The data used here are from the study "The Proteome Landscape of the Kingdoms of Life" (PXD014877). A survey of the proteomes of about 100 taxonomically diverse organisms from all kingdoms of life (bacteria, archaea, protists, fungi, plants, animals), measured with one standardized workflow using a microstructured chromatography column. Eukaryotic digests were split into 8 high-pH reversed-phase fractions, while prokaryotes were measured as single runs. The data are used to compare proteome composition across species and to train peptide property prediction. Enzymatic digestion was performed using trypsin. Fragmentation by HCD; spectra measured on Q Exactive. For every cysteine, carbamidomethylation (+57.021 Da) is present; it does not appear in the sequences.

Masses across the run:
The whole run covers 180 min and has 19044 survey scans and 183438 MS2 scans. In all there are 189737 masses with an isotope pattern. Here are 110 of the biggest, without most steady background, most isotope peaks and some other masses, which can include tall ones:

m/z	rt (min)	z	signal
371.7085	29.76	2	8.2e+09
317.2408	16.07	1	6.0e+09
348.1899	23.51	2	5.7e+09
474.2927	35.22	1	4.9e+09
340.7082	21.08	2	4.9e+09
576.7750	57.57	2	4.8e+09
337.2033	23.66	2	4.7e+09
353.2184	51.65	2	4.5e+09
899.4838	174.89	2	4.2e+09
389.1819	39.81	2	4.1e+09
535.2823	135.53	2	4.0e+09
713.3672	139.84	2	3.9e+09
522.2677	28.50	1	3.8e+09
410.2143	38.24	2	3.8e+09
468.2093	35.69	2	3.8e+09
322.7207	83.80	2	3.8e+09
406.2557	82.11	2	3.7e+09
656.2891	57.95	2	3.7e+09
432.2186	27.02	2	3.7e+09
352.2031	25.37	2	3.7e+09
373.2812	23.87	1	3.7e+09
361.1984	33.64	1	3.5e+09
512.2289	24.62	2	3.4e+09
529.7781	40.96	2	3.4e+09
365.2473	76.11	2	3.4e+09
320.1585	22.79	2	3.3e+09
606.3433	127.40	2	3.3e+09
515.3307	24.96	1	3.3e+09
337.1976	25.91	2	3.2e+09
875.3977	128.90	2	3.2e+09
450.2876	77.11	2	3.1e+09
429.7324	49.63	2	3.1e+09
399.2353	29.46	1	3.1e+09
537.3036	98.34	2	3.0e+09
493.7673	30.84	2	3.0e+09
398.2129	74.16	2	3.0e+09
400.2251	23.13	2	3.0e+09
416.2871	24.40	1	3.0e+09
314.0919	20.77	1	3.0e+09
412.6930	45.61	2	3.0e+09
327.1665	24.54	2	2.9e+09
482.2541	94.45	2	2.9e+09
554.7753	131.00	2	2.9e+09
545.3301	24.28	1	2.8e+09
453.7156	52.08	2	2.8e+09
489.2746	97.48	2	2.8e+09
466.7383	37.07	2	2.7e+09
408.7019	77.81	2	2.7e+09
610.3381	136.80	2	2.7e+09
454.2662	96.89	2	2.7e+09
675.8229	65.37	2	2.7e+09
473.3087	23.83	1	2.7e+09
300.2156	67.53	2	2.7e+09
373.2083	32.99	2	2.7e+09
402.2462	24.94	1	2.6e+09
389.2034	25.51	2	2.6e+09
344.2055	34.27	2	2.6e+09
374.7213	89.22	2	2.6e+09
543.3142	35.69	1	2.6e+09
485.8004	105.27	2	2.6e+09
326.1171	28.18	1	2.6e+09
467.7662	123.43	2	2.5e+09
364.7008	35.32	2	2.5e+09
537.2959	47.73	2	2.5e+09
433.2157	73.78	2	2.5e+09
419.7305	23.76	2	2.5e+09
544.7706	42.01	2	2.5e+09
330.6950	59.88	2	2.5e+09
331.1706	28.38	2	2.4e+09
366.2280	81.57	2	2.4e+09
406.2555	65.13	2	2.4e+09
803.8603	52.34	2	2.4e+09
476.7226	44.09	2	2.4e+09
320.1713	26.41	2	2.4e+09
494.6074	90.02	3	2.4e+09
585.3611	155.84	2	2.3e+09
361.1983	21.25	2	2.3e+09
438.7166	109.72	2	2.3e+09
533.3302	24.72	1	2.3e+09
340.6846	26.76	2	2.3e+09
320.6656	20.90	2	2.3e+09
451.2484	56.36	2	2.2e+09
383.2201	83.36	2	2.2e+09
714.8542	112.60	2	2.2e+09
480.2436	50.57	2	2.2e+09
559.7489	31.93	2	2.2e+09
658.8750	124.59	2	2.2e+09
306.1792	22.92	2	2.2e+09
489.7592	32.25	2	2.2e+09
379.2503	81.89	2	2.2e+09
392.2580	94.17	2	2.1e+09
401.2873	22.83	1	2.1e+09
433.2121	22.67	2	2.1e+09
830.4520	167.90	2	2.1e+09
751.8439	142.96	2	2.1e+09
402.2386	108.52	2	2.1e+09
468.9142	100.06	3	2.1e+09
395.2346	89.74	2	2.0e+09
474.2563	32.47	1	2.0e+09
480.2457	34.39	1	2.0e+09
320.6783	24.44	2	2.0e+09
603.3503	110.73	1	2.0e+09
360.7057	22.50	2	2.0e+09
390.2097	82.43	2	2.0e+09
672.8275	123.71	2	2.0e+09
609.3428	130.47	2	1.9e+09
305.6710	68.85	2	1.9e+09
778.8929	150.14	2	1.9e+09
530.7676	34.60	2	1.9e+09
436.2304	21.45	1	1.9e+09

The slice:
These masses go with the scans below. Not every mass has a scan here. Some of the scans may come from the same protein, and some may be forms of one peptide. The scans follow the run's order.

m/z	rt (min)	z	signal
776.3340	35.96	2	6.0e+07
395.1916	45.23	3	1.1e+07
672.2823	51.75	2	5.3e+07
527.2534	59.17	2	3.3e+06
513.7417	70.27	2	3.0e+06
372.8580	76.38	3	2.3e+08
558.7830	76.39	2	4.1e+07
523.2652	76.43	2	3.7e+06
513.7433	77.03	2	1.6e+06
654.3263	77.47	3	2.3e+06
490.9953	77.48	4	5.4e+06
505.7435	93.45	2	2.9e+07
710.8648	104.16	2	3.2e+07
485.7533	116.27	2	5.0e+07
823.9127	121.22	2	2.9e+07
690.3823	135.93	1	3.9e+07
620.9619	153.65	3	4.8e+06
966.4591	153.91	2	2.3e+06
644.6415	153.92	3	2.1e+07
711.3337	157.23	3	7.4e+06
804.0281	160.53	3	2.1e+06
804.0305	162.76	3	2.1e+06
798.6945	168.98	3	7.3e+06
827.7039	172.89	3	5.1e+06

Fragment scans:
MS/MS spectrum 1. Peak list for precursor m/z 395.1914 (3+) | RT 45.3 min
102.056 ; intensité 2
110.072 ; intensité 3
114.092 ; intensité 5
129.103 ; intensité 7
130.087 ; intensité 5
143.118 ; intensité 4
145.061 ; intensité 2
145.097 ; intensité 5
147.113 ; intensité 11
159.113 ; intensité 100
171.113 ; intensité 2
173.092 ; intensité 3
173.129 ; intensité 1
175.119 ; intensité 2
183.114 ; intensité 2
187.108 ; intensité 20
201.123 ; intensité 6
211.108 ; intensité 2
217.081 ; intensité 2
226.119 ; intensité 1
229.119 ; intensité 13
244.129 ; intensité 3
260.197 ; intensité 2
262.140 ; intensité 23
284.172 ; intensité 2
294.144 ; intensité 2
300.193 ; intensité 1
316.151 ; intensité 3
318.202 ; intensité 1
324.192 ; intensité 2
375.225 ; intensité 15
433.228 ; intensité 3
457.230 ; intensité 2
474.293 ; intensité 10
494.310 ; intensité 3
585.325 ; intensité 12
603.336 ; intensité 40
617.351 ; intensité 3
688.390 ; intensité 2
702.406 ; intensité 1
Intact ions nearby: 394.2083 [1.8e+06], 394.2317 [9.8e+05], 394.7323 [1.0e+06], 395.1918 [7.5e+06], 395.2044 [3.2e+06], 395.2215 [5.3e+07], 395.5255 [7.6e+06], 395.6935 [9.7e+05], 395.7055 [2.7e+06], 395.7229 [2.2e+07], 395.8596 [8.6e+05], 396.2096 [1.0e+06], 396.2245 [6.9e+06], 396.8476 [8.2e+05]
Matched peaks: {"147.113": "y1 +K", "284.172": "y2 +H", "494.310": "y4 +PL", "201.123": "b2 +LS", "129.103": "y1-H2O", "130.087": "y1-NH3", "183.114": "b2-H2O", "173.129": "a2", "110.072": "Imm-H"}
Best match: LSGSDDDPLHK
Confidence: 0.80

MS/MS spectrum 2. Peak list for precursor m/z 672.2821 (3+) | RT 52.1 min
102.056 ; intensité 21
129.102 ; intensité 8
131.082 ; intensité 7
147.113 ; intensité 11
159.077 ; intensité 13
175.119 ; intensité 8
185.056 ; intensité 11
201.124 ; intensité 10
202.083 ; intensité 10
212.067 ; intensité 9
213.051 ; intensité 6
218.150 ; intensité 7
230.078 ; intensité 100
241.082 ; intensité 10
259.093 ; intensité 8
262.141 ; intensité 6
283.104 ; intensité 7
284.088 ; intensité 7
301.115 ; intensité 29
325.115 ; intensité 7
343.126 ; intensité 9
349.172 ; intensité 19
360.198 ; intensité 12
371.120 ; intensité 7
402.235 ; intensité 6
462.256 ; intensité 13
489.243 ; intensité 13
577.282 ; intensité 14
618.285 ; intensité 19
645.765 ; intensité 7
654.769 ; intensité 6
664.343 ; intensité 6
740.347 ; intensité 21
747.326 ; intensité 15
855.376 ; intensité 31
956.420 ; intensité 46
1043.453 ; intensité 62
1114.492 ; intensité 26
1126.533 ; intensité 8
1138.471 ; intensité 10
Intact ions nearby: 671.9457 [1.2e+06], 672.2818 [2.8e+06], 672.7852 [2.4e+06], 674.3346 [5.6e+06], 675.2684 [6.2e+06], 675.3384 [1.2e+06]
Matched peaks: nothing assigned
Best match: not identified

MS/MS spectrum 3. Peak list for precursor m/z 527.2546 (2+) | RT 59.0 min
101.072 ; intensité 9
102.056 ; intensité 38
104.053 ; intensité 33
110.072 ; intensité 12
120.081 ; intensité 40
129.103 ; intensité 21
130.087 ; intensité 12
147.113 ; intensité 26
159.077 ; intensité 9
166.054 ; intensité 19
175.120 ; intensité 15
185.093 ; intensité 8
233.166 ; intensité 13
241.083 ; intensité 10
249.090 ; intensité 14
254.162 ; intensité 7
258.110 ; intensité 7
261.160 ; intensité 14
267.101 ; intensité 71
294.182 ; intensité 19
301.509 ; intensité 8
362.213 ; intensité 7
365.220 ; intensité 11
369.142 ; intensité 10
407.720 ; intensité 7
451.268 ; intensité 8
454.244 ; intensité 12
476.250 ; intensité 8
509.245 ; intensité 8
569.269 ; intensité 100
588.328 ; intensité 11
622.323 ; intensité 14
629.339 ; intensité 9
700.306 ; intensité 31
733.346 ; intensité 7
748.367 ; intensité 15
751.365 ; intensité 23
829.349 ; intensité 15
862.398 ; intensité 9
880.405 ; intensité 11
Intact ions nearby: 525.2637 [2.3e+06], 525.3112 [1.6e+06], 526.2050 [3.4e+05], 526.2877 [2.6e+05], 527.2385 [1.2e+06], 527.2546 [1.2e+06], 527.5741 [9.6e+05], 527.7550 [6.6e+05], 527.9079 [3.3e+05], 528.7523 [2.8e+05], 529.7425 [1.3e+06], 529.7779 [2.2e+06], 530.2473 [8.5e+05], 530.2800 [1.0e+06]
Matched peaks: {"175.120": "y1 +R", "451.268": "y3 +LY", "588.328": "y4 +H", "159.077": "b2 +TG", "110.072": "Imm-H", "120.081": "Imm-F"}
Best match: TGFCHLYR
Confidence: 0.85
Further peaks fit a co-eluting peptide: RPAEDMEEEQAFK (3+), giving y1 147.113, b2 254.162, y2 294.182, y3 365.220, b4 454.244, b5 569.269, y5 622.323, b6 700.306, y6 751.365, b7 829.349, y7 880.405

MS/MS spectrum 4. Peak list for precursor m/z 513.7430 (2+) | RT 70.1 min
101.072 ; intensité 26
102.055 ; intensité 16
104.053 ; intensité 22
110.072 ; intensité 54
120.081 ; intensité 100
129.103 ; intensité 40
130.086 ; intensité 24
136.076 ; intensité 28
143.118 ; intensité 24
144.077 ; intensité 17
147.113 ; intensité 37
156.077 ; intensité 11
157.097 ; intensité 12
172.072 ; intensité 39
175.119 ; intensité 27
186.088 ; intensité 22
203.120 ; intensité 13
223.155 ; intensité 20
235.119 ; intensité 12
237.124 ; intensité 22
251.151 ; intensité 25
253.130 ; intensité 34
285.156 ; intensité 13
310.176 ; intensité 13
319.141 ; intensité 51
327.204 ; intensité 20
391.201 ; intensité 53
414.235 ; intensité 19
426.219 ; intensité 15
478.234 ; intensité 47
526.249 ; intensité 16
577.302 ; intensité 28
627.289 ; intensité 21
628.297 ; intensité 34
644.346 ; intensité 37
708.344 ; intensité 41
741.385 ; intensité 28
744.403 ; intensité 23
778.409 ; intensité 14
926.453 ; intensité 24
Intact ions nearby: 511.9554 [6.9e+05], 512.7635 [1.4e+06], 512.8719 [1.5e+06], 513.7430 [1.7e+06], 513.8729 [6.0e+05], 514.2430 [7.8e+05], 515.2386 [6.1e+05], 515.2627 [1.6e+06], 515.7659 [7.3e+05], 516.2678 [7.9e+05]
Matched peaks: {"147.113": "y1 +K", "391.201": "y3 +PM[Oxidation]", "478.234": "y4 +S", "577.302": "y5 +V", "708.344": "y6 +M", "172.072": "b2 +NG", "319.141": "b3 +F", "129.103": "y1-H2O", "130.086": "y1-NH3", "327.204": "y3-CH4SO", "414.235": "y4-CH4SO", "644.346": "y6-CH4SO", "144.077": "a2", "104.053": "Imm-M", "120.081": "Imm-F"}
Best match: NGFMVSPM[Oxidation]K
Confidence: 0.99

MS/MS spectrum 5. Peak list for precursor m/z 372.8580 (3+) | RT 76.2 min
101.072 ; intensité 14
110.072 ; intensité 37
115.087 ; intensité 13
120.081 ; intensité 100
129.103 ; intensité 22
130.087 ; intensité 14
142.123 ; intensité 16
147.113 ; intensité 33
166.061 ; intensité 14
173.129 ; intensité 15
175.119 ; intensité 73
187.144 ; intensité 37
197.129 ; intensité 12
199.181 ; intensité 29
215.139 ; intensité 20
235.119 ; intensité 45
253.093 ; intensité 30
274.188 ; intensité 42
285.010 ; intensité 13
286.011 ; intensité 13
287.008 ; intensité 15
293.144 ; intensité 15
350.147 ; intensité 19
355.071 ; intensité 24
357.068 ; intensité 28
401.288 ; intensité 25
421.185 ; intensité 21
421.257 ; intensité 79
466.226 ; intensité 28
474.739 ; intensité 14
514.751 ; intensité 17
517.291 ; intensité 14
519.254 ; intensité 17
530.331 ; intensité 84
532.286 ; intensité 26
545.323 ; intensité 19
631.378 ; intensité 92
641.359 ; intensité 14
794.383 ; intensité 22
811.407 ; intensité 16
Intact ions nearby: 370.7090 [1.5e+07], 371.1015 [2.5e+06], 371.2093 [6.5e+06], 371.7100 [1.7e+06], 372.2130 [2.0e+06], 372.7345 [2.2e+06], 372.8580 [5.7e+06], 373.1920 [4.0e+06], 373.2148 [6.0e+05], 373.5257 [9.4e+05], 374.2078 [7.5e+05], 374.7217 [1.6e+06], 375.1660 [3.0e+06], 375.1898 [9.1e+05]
Matched peaks: {"175.119": "y1 +R", "274.188": "y2 +V", "421.257": "y3 +F", "811.407": "y6 +DFQ", "474.739": "y7^2 +H", "421.185": "b4", "532.286": "y4-NH3", "794.383": "y6-NH3", "466.226": "y7-NH3^2", "514.751": "y8-NH3^2", "235.119": "internal-PH", "253.093": "internal-HD", "350.147": "internal-PHD", "101.072": "Imm-Q", "110.072": "Imm-H", "120.081": "Imm-F"}
Best match: APHDFQFVR
Confidence: 0.99

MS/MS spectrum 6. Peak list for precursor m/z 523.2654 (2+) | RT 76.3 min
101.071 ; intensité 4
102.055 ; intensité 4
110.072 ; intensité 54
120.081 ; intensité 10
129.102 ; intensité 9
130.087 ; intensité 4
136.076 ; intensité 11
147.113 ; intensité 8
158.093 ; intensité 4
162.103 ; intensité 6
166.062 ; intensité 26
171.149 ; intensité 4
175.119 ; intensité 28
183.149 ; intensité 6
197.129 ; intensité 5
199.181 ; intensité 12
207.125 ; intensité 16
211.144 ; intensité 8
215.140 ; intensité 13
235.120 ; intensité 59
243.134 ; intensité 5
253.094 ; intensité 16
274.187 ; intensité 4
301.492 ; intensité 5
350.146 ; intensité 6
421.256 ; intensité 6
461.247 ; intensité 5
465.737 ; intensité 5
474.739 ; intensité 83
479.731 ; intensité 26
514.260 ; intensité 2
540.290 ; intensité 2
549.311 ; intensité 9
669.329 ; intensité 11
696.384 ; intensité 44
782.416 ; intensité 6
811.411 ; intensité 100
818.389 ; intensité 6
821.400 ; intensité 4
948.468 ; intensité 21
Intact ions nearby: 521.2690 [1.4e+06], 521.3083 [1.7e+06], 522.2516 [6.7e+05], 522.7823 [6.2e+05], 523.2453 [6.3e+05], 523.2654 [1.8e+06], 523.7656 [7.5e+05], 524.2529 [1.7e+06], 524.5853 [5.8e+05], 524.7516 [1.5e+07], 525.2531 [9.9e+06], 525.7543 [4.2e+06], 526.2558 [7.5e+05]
Relative to scan 5, the neutral mass is about 71.04 Da lighter. Shared peaks include that scan's y1, y2, y3, y6 and y7^2. Shifted by that mass: that scan's b4 to 350.146 (b3 here).
Matched peaks: {"175.119": "y1 +R", "274.187": "y2 +V", "421.256": "y3 +F", "549.311": "y4 +Q", "696.384": "y5 +F", "811.411": "y6 +D", "948.468": "y7 +H", "474.739": "y7^2", "235.120": "b2 +PH", "350.146": "b3 +D", "158.093": "y1-NH3", "465.737": "y7-H2O^2", "207.125": "a2", "514.260": "precursor-H2O^2", "253.094": "internal-HD", "101.071": "Imm-Q", "110.072": "Imm-H", "120.081": "Imm-F"}
Best match: PHDFQFVR
Confidence: 0.99

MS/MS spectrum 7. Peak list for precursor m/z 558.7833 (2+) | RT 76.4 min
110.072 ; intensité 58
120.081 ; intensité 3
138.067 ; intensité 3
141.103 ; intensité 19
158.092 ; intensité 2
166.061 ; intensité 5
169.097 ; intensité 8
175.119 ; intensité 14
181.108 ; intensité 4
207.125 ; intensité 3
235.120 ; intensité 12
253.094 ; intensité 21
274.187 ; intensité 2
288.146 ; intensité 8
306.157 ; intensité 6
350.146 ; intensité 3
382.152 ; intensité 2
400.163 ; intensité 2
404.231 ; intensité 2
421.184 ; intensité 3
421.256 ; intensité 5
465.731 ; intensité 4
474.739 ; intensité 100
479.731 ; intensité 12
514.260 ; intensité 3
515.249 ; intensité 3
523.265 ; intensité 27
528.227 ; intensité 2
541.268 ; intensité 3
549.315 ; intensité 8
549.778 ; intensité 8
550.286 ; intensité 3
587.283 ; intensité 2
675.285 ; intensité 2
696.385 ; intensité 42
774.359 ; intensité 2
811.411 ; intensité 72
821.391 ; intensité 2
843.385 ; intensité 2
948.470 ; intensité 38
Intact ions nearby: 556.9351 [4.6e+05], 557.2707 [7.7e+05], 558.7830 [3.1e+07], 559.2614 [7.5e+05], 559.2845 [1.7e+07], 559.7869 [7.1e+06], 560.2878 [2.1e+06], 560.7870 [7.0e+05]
The same neutral mass as scan 5, in a different charge state and at about the same time. Shared peaks include that scan's b4, y1, y2, y3, y6 and y7^2.
Matched peaks: {"175.119": "y1 +R", "274.187": "y2 +V", "421.256": "y3 +F", "549.315": "y4 +Q", "696.385": "y5 +F", "811.411": "y6 +D", "948.470": "y7 +H", "474.739": "y7^2", "523.265": "y8^2 +P", "169.097": "b2 +AP", "306.157": "b3 +H", "421.184": "b4 +D", "843.385": "b7 +FQF", "158.092": "y1-NH3", "404.231": "y3-NH3", "465.731": "y7-H2O^2", "514.260": "y8-H2O^2", "288.146": "b3-H2O", "141.103": "a2", "549.778": "precursor-H2O^2", "207.125": "internal-PH-CO", "235.120": "internal-PH", "253.094": "internal-HD", "350.146": "internal-PHD", "400.163": "internal-HDF", "110.072": "Imm-H", "120.081": "Imm-F"}
Best match: APHDFQFVR
Confidence: 0.99

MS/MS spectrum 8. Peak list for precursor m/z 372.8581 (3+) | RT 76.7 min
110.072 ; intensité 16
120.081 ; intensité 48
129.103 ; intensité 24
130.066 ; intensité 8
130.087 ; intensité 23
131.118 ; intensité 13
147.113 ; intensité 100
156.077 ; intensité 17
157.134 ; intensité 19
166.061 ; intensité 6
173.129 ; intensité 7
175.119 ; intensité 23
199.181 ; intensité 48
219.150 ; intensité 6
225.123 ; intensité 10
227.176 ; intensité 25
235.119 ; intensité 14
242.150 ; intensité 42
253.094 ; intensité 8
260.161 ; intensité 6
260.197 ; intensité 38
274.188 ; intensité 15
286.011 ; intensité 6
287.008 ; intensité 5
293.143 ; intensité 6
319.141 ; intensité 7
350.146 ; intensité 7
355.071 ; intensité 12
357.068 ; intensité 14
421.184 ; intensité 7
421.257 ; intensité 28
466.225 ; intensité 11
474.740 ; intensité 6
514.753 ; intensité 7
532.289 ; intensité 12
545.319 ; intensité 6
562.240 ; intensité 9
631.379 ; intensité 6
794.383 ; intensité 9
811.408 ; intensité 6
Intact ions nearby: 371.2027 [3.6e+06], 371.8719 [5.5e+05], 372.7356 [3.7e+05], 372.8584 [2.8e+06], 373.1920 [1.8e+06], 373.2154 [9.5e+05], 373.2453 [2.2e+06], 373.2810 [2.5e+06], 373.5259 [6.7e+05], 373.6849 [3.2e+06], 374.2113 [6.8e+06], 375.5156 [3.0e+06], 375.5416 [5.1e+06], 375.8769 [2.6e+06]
The same precursor as scan 5. Shared peaks include scan 5's b4, y1, y2, y3, y6 and y7^2.
Matched peaks: {"175.119": "y1 +R", "274.188": "y2 +V", "421.257": "y3 +F", "811.408": "y6 +DFQ", "474.740": "y7^2 +H", "421.184": "b4", "532.289": "y4-NH3", "794.383": "y6-NH3", "466.225": "y7-NH3^2", "514.753": "y8-NH3^2", "350.146": "internal-PHD", "110.072": "Imm-H", "120.081": "Imm-F"}
Best match: APHDFQFVR
Confidence: 0.99

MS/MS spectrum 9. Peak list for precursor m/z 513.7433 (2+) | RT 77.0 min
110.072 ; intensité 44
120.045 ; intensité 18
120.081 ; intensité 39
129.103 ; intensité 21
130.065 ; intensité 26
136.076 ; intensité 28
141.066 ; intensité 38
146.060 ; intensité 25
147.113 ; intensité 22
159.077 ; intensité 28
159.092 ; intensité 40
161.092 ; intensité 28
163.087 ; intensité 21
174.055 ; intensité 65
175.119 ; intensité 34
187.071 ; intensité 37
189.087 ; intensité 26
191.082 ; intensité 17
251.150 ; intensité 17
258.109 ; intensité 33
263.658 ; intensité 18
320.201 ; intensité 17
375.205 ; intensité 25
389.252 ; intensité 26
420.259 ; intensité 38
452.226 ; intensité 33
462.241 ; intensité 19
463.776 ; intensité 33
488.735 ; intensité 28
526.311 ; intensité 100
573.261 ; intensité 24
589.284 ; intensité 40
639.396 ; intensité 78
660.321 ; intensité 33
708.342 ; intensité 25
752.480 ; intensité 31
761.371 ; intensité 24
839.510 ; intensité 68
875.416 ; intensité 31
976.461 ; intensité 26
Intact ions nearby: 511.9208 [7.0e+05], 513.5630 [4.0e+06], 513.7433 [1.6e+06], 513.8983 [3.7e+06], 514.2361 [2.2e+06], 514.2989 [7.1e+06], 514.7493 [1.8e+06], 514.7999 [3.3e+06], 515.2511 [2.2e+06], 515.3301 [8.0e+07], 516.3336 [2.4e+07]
Matched peaks: {"147.113": "y1 +K", "375.205": "y3 +PM", "462.241": "y4 +S", "708.342": "y6 +M[Oxidation]V", "129.103": "y1-H2O", "120.081": "Imm-F"}
Best match: NGFM[Oxidation]VSPMK
Confidence: 0.70

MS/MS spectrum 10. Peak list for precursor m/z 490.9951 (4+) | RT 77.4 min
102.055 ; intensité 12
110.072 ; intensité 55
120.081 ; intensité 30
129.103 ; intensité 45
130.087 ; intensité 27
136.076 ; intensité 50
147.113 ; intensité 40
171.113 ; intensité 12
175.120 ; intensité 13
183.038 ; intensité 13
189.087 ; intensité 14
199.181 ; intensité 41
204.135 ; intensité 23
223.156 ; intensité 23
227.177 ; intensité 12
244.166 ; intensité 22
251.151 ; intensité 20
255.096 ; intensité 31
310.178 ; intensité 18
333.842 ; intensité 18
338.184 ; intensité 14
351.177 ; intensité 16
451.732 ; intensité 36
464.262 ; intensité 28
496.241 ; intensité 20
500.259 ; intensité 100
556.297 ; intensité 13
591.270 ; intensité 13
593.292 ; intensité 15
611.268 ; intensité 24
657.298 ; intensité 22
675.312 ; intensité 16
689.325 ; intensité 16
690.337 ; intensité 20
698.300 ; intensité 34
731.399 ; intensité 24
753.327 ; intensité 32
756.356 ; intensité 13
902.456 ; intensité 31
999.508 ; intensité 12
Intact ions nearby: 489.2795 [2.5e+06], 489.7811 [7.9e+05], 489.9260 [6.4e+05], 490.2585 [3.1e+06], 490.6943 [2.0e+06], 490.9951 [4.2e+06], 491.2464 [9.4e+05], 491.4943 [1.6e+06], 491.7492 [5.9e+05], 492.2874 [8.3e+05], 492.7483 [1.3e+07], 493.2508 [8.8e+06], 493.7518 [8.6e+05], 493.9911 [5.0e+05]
Matched peaks: {"147.113": "y1 +K", "310.178": "y2 +Y", "902.456": "y7", "451.732": "y7^2", "999.508": "y8 +P", "500.259": "y8^2", "333.842": "y8^3", "338.184": "b3 +ISH", "675.312": "b6 +YSS", "129.103": "y1-H2O", "130.087": "y1-NH3", "657.298": "b6-H2O", "189.087": "internal-ST", "591.270": "internal-PPCVH", "593.292": "internal-PCVHV", "690.337": "internal-PPCVHV", "756.356": "internal-PCVHVY", "110.072": "Imm-H", "136.076": "Imm-Y"}
Best match: ISHYSSVSTPPCVHVYK
Confidence: 0.90

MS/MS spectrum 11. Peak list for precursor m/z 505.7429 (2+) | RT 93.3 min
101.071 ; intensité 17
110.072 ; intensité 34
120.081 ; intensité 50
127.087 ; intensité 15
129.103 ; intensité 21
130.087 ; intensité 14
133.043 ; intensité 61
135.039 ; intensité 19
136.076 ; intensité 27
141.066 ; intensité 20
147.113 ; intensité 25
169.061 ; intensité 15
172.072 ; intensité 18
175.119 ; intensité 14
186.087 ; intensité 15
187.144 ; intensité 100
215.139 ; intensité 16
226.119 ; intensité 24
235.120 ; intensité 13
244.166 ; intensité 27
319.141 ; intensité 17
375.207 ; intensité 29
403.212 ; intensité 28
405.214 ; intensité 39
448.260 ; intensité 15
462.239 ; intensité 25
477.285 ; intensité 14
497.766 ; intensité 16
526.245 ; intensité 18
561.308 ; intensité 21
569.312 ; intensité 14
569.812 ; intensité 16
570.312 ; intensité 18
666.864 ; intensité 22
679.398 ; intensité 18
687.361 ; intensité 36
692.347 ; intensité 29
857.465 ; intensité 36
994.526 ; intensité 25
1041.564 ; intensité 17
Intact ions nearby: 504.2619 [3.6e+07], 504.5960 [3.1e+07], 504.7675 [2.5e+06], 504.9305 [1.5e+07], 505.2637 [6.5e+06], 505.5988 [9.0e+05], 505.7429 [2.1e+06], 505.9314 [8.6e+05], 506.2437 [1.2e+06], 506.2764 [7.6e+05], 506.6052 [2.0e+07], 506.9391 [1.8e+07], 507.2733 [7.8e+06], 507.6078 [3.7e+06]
Against scan 4, this peptide measures about 16.00 Da lighter. Shared peaks include scan 4's b2, b3 and y1. Shifted by that mass: scan 4's y3 to 375.207, y4 to 462.239, y5 to 561.308, y6 to 692.347.
Matched peaks: {"147.113": "y1 +K", "375.207": "y3 +PM", "462.239": "y4 +S", "561.308": "y5 +V", "692.347": "y6 +M", "172.072": "b2 +NG", "319.141": "b3 +F", "129.103": "y1-H2O", "130.087": "y1-NH3", "120.081": "Imm-F"}
Best match: NGFMVSPMK
Confidence: 0.99

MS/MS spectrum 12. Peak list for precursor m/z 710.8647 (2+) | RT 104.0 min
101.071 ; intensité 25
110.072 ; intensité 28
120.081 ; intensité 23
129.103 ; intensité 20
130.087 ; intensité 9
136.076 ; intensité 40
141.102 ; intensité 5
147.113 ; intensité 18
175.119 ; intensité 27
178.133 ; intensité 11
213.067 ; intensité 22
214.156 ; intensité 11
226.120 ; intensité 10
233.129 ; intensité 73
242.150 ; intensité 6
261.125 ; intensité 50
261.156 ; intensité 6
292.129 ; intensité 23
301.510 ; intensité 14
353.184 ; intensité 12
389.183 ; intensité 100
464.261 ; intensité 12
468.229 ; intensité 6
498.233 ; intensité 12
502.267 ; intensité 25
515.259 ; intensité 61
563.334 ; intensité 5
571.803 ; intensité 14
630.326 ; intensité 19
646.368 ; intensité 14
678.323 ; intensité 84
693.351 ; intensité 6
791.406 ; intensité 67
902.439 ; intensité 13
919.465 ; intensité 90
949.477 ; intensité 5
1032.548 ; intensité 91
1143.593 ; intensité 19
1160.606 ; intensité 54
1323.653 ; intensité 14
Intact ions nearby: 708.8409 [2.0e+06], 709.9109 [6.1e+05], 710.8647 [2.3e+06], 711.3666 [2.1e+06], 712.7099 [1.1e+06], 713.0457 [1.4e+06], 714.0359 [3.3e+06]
Matched peaks: {"175.119": "y1 +R", "515.259": "y4 +PNE", "678.323": "y5 +Y", "791.406": "y6 +I", "919.465": "y7 +Q", "1032.548": "y8 +L", "1160.606": "y9 +Q", "261.125": "b2 +PY", "389.183": "b3 +Q", "502.267": "b4 +L", "630.326": "b5 +Q", "498.233": "y4-NH3", "902.439": "y7-NH3", "571.803": "y9-H2O^2", "233.129": "a2", "214.156": "internal-QL-CO", "242.150": "internal-QL", "292.129": "internal-YQ", "101.071": "Imm-Q", "136.076": "Imm-Y"}
Best match: PYQLQIYPNER
Confidence: 0.99

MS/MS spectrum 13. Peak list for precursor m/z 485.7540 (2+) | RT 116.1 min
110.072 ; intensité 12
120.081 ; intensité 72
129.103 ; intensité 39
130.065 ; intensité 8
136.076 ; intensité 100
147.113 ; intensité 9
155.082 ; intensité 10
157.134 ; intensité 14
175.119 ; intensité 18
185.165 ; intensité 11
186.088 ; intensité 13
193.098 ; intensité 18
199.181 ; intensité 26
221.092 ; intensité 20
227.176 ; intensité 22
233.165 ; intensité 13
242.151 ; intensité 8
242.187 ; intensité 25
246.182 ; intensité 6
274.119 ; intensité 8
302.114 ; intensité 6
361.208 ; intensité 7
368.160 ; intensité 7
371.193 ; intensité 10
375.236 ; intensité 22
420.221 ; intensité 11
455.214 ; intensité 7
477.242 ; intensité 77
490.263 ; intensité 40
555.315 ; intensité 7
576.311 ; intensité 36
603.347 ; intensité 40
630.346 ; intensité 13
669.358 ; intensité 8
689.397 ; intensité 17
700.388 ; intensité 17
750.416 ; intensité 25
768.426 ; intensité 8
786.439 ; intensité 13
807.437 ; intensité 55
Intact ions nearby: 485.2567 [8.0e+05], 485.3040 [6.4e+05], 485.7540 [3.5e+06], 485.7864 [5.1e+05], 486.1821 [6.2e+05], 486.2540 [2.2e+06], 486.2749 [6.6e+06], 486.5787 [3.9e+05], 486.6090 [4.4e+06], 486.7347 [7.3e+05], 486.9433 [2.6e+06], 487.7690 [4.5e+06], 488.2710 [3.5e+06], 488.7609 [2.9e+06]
Matched peaks: {"175.119": "y1 +R", "375.236": "y3 +LS", "490.263": "y4 +D", "603.347": "y5 +I", "750.416": "y6 +F", "807.437": "y7 +G", "221.092": "b2 +YG", "368.160": "b3 +F", "193.098": "a2", "477.242": "precursor-NH3^2", "120.081": "Imm-F", "136.076": "Imm-Y"}
Best match: YGFIDLSR
Confidence: 0.90
Also possible: YGFLDLSR (confidence 0.05)
Further peaks fit a co-eluting peptide: GQIQEIVLVGGSTR (3+), giving b2 186.088, y4 420.221, y6 576.311, b6 669.358, y7 689.397, b7 768.426

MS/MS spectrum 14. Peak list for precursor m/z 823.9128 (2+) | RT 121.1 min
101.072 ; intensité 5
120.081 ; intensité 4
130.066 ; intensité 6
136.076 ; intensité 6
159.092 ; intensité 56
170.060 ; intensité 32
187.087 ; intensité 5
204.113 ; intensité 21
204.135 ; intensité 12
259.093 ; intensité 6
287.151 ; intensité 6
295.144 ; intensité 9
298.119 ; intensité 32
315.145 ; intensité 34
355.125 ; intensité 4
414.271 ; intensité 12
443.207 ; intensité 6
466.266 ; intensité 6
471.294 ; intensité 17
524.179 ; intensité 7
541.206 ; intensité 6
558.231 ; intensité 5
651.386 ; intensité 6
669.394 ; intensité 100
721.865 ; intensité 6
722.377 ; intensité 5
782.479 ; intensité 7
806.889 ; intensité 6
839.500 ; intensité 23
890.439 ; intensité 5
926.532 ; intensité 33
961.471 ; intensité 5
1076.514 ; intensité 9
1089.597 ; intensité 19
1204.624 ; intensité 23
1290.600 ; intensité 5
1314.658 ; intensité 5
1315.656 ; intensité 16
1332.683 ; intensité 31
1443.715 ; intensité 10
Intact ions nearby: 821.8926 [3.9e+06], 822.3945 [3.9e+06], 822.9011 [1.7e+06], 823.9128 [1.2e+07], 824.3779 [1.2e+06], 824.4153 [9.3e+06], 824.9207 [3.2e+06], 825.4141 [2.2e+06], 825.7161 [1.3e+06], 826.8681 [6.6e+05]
Matched peaks: {"204.135": "y2 +GK", "414.271": "y4 +PL", "471.294": "y5 +G", "669.394": "y7 +PT", "782.479": "y8 +L", "839.500": "y9 +G", "926.532": "y10 +S", "1089.597": "y11 +Y", "1204.624": "y12 +D", "1332.683": "y13 +Q", "315.145": "b2 +WQ", "443.207": "b3 +Q", "558.231": "b4 +D", "651.386": "y7-H2O", "1315.656": "y13-NH3", "721.865": "y14-H2O^2", "298.119": "b2-NH3", "541.206": "b4-NH3", "287.151": "a2", "466.266": "internal-PTGPL", "101.072": "Imm-Q", "136.076": "Imm-Y", "159.092": "Imm-W"}
Best match: WQQDYSGLPTGPLGK
Confidence: 0.99

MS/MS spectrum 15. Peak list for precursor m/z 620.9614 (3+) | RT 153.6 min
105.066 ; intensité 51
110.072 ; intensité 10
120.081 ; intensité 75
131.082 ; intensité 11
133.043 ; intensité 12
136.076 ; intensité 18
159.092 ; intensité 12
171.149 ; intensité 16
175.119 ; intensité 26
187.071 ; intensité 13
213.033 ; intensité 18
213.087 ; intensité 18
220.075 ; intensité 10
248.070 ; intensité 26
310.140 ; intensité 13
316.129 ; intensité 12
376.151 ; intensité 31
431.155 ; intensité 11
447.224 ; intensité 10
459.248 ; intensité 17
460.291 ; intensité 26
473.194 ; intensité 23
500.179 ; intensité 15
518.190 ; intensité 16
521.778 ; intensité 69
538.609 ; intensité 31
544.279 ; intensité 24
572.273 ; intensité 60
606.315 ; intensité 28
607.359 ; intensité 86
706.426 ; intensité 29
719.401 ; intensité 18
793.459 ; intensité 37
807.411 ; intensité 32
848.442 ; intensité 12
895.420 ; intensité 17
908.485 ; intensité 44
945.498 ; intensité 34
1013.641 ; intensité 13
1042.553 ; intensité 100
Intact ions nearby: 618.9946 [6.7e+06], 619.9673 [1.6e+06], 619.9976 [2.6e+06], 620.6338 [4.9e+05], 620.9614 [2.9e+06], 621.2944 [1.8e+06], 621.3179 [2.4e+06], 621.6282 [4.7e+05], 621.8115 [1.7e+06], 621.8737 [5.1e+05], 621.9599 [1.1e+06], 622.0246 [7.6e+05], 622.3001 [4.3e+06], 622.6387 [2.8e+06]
Matched peaks: {"175.119": "y1 +R", "459.248": "y3 +HF", "606.315": "y4 +F", "719.401": "y5 +I", "848.442": "y6 +E", "945.498": "y7 +P", "1042.553": "y8 +P", "521.778": "y8^2", "807.411": "y13^2", "538.609": "y13^3", "248.070": "b2 +SC", "220.075": "a2", "213.087": "internal-PD", "310.140": "internal-PPD", "376.151": "internal-PDY", "572.273": "internal-PPDYV", "110.072": "Imm-H", "120.081": "Imm-F", "133.043": "Imm-C(cam)", "136.076": "Imm-Y"}
Best match: SCPPDYVPPEIFHFR
Confidence: 0.99

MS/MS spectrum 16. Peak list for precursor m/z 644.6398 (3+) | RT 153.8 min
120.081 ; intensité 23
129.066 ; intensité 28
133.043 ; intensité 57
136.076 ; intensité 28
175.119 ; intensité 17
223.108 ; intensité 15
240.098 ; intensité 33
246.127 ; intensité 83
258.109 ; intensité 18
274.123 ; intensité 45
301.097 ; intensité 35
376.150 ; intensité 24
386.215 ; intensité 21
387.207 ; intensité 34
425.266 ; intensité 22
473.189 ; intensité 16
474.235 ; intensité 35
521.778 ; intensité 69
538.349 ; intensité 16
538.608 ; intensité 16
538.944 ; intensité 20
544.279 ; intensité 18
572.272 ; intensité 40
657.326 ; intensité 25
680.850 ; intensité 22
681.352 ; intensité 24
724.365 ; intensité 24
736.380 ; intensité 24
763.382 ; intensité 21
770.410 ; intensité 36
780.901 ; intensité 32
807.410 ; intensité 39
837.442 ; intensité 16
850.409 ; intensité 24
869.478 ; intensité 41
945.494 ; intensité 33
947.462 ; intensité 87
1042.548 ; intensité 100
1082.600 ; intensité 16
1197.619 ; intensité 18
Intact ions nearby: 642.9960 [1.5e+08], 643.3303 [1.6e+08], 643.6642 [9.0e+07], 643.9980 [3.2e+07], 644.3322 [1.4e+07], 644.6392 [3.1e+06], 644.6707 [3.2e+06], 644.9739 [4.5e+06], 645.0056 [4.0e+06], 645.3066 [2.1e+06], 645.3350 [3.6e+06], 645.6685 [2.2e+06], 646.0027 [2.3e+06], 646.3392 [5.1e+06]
Relative to scan 15, the neutral mass is about 71.04 Da heavier. The peaks in common include scan 15's y1, y7, y8, y8^2, y13^2 and y13^3.
Matched peaks: {"175.119": "y1 +R", "945.494": "y7", "1042.548": "y8 +P", "521.778": "y8^2", "807.410": "y13^2", "538.608": "y13^3", "301.097": "b3-H2O", "376.150": "internal-PDY", "572.272": "internal-PPDYV", "120.081": "Imm-F", "133.043": "Imm-C(cam)", "136.076": "Imm-Y", "538.944": "y13^3 13C"}
Best match: ASCPPDYVPPEIFHFR
Confidence: 0.90

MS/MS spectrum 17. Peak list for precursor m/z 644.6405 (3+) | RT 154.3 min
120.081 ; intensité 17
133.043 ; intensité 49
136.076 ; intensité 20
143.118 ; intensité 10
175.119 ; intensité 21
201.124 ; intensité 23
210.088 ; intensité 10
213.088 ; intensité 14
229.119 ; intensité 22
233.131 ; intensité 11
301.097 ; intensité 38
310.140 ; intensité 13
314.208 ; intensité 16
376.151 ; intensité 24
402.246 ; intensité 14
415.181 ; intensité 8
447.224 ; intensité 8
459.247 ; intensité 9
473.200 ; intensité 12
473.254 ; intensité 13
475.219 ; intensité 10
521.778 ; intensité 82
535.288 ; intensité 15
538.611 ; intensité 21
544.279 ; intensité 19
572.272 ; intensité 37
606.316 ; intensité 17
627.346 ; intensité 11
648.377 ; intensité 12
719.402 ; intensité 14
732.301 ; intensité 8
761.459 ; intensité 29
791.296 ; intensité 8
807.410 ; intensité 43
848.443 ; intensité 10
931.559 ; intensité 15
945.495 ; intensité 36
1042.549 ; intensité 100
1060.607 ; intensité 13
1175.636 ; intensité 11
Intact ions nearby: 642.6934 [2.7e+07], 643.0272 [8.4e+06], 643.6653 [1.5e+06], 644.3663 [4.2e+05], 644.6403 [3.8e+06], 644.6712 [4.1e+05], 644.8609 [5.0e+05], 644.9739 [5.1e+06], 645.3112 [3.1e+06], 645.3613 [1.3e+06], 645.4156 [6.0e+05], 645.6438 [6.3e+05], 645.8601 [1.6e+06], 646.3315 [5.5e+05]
The same precursor as scan 16. The peaks in common include scan 16's y1, y7, y8, y8^2, y13^2 and y13^3.
Matched peaks: {"175.119": "y1 +R", "459.247": "y3 +HF", "606.316": "y4 +F", "719.402": "y5 +I", "848.443": "y6 +E", "945.495": "y7 +P", "473.254": "y7^2", "1042.549": "y8 +P", "521.778": "y8^2", "807.410": "y13^2", "538.611": "y13^3", "301.097": "b3-H2O", "213.088": "internal-PD", "310.140": "internal-PPD", "376.151": "internal-PDY", "473.200": "internal-PPDY", "475.219": "internal-PDYV", "572.272": "internal-PPDYV", "120.081": "Imm-F", "133.043": "Imm-C(cam)", "136.076": "Imm-Y"}
Best match: ASCPPDYVPPEIFHFR
Confidence: 0.99

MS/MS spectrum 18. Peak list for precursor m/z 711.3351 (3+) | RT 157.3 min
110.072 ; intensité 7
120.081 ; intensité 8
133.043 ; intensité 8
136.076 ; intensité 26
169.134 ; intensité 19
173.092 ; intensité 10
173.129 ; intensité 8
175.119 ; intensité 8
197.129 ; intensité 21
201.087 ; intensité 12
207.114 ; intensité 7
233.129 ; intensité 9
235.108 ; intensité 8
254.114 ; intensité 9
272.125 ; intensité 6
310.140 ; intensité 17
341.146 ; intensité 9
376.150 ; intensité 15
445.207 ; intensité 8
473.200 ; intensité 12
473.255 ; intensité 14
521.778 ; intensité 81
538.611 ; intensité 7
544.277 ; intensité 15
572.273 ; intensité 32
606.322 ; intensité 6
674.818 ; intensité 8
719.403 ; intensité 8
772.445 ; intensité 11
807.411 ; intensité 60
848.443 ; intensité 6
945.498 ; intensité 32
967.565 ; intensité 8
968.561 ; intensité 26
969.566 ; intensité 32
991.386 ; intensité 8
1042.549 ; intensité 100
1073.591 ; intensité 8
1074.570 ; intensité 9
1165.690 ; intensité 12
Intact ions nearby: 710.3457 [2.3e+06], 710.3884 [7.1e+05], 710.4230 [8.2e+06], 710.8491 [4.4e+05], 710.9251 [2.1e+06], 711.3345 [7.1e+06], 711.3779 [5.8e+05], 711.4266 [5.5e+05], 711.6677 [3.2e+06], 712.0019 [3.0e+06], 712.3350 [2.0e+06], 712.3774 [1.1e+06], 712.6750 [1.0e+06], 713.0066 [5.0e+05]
Against scan 17, this peptide measures about 200.08 Da heavier. Shared peaks include scan 17's y4, y5, y6, y7, y7^2, y8, y8^2 and y13^2.
Matched peaks: {"175.119": "y1 +R", "606.322": "y4 +FHF", "719.403": "y5 +I", "848.443": "y6 +E", "945.498": "y7 +P", "473.255": "y7^2", "1042.549": "y8 +P", "521.778": "y8^2", "807.411": "y13^2", "201.087": "b2 +EA", "272.125": "b3 +A", "991.386": "b9", "254.114": "b3-H2O", "341.146": "b4-H2O", "173.092": "a2", "169.134": "internal-VP-CO", "197.129": "internal-VP", "310.140": "internal-PPD", "376.150": "internal-PDY", "572.273": "internal-PPDYV", "110.072": "Imm-H", "120.081": "Imm-F", "133.043": "Imm-C(cam)", "136.076": "Imm-Y"}
Best match: EAASCPPDYVPPEIFHFR
Confidence: 0.99

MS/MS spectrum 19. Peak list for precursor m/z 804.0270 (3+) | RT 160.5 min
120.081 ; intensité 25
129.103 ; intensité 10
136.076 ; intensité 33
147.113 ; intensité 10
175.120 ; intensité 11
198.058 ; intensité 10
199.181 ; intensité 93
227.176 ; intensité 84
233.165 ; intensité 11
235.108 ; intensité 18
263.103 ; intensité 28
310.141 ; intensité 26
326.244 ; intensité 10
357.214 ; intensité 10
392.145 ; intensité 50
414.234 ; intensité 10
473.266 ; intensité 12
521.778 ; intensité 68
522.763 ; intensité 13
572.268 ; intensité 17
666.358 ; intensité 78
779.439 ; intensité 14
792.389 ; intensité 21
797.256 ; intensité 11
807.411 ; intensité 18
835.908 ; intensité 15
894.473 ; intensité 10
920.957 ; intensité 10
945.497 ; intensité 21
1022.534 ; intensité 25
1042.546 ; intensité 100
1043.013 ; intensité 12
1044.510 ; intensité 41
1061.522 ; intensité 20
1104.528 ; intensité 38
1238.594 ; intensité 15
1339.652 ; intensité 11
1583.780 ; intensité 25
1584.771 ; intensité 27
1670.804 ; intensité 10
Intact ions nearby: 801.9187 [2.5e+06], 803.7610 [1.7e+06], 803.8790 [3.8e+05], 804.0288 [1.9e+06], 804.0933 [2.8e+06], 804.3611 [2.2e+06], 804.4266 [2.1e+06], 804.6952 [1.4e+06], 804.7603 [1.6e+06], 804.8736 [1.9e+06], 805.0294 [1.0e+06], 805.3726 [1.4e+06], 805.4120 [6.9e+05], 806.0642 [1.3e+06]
Matched peaks: {"175.120": "y1 +R", "945.497": "y7", "1042.546": "y8 +P", "521.778": "y8^2", "807.411": "y13^2", "310.141": "internal-PPD", "120.081": "Imm-F", "136.076": "Imm-Y"}
Best match: MM[Oxidation]EAASCPPDYVPPEIFHFR
Confidence: 0.40
Also possible: M[Oxidation]MEAASCPPDYVPPEIFHFR (confidence 0.20)

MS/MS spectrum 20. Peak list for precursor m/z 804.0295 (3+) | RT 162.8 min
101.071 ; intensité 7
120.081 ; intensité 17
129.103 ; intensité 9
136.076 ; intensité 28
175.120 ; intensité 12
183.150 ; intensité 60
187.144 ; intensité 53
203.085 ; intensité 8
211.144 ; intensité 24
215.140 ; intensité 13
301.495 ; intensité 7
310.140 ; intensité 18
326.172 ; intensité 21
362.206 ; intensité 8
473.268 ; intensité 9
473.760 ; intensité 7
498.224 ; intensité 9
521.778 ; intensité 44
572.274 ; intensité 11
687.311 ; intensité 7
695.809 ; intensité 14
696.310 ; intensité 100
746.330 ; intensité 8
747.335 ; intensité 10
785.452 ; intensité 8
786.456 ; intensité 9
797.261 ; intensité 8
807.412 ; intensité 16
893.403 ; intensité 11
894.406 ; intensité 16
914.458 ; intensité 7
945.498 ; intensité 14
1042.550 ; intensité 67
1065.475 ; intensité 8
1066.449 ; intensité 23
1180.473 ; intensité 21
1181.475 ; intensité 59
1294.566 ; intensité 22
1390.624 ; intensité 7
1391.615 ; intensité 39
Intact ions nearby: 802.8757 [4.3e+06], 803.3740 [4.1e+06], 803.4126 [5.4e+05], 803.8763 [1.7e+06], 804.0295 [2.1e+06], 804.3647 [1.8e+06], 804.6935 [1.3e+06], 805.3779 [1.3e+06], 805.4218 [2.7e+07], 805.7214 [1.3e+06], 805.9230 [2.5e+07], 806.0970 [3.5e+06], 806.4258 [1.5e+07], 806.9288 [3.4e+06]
Matched peaks: {"175.120": "y1 +R", "945.498": "y7", "1042.550": "y8 +P", "521.778": "y8^2", "807.412": "y13^2", "797.261": "b7", "310.140": "internal-PPD", "572.274": "internal-PPDYV", "120.081": "Imm-F", "136.076": "Imm-Y"}
Best match: MM[Oxidation]EAASCPPDYVPPEIFHFR
Confidence: 0.35
Also possible: M[Oxidation]MEAASCPPDYVPPEIFHFR (confidence 0.20)

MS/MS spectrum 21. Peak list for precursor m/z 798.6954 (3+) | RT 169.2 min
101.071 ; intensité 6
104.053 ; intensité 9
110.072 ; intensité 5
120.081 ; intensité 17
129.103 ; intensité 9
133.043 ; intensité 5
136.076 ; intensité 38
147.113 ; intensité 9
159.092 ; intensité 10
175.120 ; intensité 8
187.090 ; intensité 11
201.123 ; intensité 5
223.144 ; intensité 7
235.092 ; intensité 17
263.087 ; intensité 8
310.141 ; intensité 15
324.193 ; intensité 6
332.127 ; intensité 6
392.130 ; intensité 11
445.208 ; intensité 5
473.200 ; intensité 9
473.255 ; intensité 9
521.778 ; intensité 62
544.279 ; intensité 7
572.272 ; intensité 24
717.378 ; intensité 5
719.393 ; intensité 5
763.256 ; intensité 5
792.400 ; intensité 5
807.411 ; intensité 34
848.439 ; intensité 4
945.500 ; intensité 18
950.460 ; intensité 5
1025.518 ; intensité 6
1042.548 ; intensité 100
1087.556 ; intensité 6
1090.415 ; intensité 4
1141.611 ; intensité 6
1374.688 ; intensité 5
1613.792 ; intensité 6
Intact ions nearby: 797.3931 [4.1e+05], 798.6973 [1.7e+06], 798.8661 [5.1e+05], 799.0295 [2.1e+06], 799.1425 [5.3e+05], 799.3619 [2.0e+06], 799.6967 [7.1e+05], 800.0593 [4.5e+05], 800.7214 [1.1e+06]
Against scan 18, the neutral mass is about 262.08 Da heavier. The peaks in common include that scan's y1, y5, y6, y7, y7^2, y8, y8^2 and y13^2.
Matched peaks: {"175.120": "y1 +R", "719.393": "y5", "848.439": "y6 +E", "945.500": "y7 +P", "473.255": "y7^2", "1042.548": "y8 +P", "521.778": "y8^2", "1141.611": "y9 +V", "1613.792": "y13", "807.411": "y13^2", "263.087": "b2 +MM", "392.130": "b3 +E", "1090.415": "b10", "1025.518": "y8-NH3", "763.256": "b7-H2O", "235.092": "a2", "310.141": "internal-PPD", "332.127": "internal-MEA", "473.200": "internal-PPDY", "572.272": "internal-PPDYV", "104.053": "Imm-M", "110.072": "Imm-H", "120.081": "Imm-F", "133.043": "Imm-C(cam)", "136.076": "Imm-Y"}
Best match: MMEAASCPPDYVPPEIFHFR
Confidence: 0.99

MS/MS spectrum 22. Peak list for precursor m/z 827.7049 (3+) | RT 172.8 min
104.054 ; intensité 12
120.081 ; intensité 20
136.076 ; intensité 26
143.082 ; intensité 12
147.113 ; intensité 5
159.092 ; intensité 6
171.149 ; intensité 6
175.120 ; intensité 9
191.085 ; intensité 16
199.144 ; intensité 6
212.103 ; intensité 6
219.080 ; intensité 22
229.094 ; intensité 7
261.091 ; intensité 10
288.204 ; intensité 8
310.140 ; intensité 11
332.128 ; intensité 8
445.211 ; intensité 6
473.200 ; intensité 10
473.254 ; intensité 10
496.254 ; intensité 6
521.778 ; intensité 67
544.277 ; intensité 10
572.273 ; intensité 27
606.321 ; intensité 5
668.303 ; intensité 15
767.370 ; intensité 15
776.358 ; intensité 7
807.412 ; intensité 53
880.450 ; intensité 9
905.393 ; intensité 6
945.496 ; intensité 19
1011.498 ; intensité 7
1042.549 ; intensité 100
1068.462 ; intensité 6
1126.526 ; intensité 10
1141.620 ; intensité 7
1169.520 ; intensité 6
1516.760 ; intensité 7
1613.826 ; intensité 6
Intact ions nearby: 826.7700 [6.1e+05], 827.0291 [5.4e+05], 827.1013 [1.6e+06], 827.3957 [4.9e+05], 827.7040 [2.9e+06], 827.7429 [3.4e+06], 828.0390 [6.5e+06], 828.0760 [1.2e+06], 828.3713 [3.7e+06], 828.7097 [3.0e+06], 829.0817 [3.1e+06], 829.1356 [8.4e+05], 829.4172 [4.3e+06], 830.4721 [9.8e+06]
Against scan 21, the neutral mass is about 87.03 Da heavier. Shared peaks include that scan's y1, y7, y7^2, y8, y8^2, y9, y13 and y13^2.
Matched peaks: {"175.120": "y1 +R", "606.321": "y4 +FHF", "945.496": "y7 +PEI", "473.254": "y7^2", "1042.549": "y8 +P", "521.778": "y8^2", "1141.620": "y9 +V", "1516.760": "y12 +PDY", "1613.826": "y13 +P", "807.412": "y13^2", "219.080": "b2 +SM", "191.085": "a2", "143.082": "internal-AA", "261.091": "internal-ME", "310.140": "internal-PPD", "332.128": "internal-MEA", "572.273": "internal-PPDYV", "104.054": "Imm-M", "120.081": "Imm-F", "136.076": "Imm-Y"}
Best match: SMMEAASCPPDYVPPEIFHFR
Confidence: 0.90

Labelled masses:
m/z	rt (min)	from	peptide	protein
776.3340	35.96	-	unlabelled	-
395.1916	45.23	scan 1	LSGSDDDPLHK (uncertain)	DPP9, if the peptide is right
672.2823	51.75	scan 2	unlabelled	-
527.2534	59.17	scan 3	TGFCHLYR	DPP9
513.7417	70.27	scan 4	NGFMVSPM[Oxidation]K	DPP9
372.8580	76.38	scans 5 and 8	APHDFQFVR	DPP9
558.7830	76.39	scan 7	APHDFQFVR	DPP9
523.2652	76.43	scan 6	PHDFQFVR	DPP9
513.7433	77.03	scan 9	NGFM[Oxidation]VSPMK (uncertain)	DPP9, if the peptide is right
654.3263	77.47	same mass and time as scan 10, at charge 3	ISHYSSVSTPPCVHVYK	DPP9
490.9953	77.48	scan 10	ISHYSSVSTPPCVHVYK	DPP9
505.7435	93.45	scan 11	NGFMVSPMK	DPP9
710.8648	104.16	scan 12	PYQLQIYPNER	DPP9
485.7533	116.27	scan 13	YGFIDLSR	DPP9
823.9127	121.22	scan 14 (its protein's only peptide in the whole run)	WQQDYSGLPTGPLGK	ATP5S (rests on one peptide)
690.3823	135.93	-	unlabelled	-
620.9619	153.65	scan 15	SCPPDYVPPEIFHFR	DPP9
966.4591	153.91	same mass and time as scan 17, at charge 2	ASCPPDYVPPEIFHFR	DPP9
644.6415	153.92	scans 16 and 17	ASCPPDYVPPEIFHFR	DPP9
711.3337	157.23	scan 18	EAASCPPDYVPPEIFHFR	DPP9
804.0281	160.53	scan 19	MM[Oxidation]EAASCPPDYVPPEIFHFR (only a guess)	DPP9, if the peptide is right
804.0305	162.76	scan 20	MM[Oxidation]EAASCPPDYVPPEIFHFR (only a guess)	DPP9, if the peptide is right
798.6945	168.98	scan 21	MMEAASCPPDYVPPEIFHFR	DPP9
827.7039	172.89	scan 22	SMMEAASCPPDYVPPEIFHFR	DPP9

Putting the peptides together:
- Scans 3, 4, 5, 6, 7, 8, 10, 11, 12, 13, 15, 16, 17, 18, 21 and 22: 12 peptides of dipeptidyl-peptidase IV (DPP9, A0A3Q2U8J3). These scans cover residues 79-87, 195-203, 477-484, 628-644, 662-682, 784-791 and 897-907 of its 931 residues. Scans 1, 9, 19 and 20 may belong here too.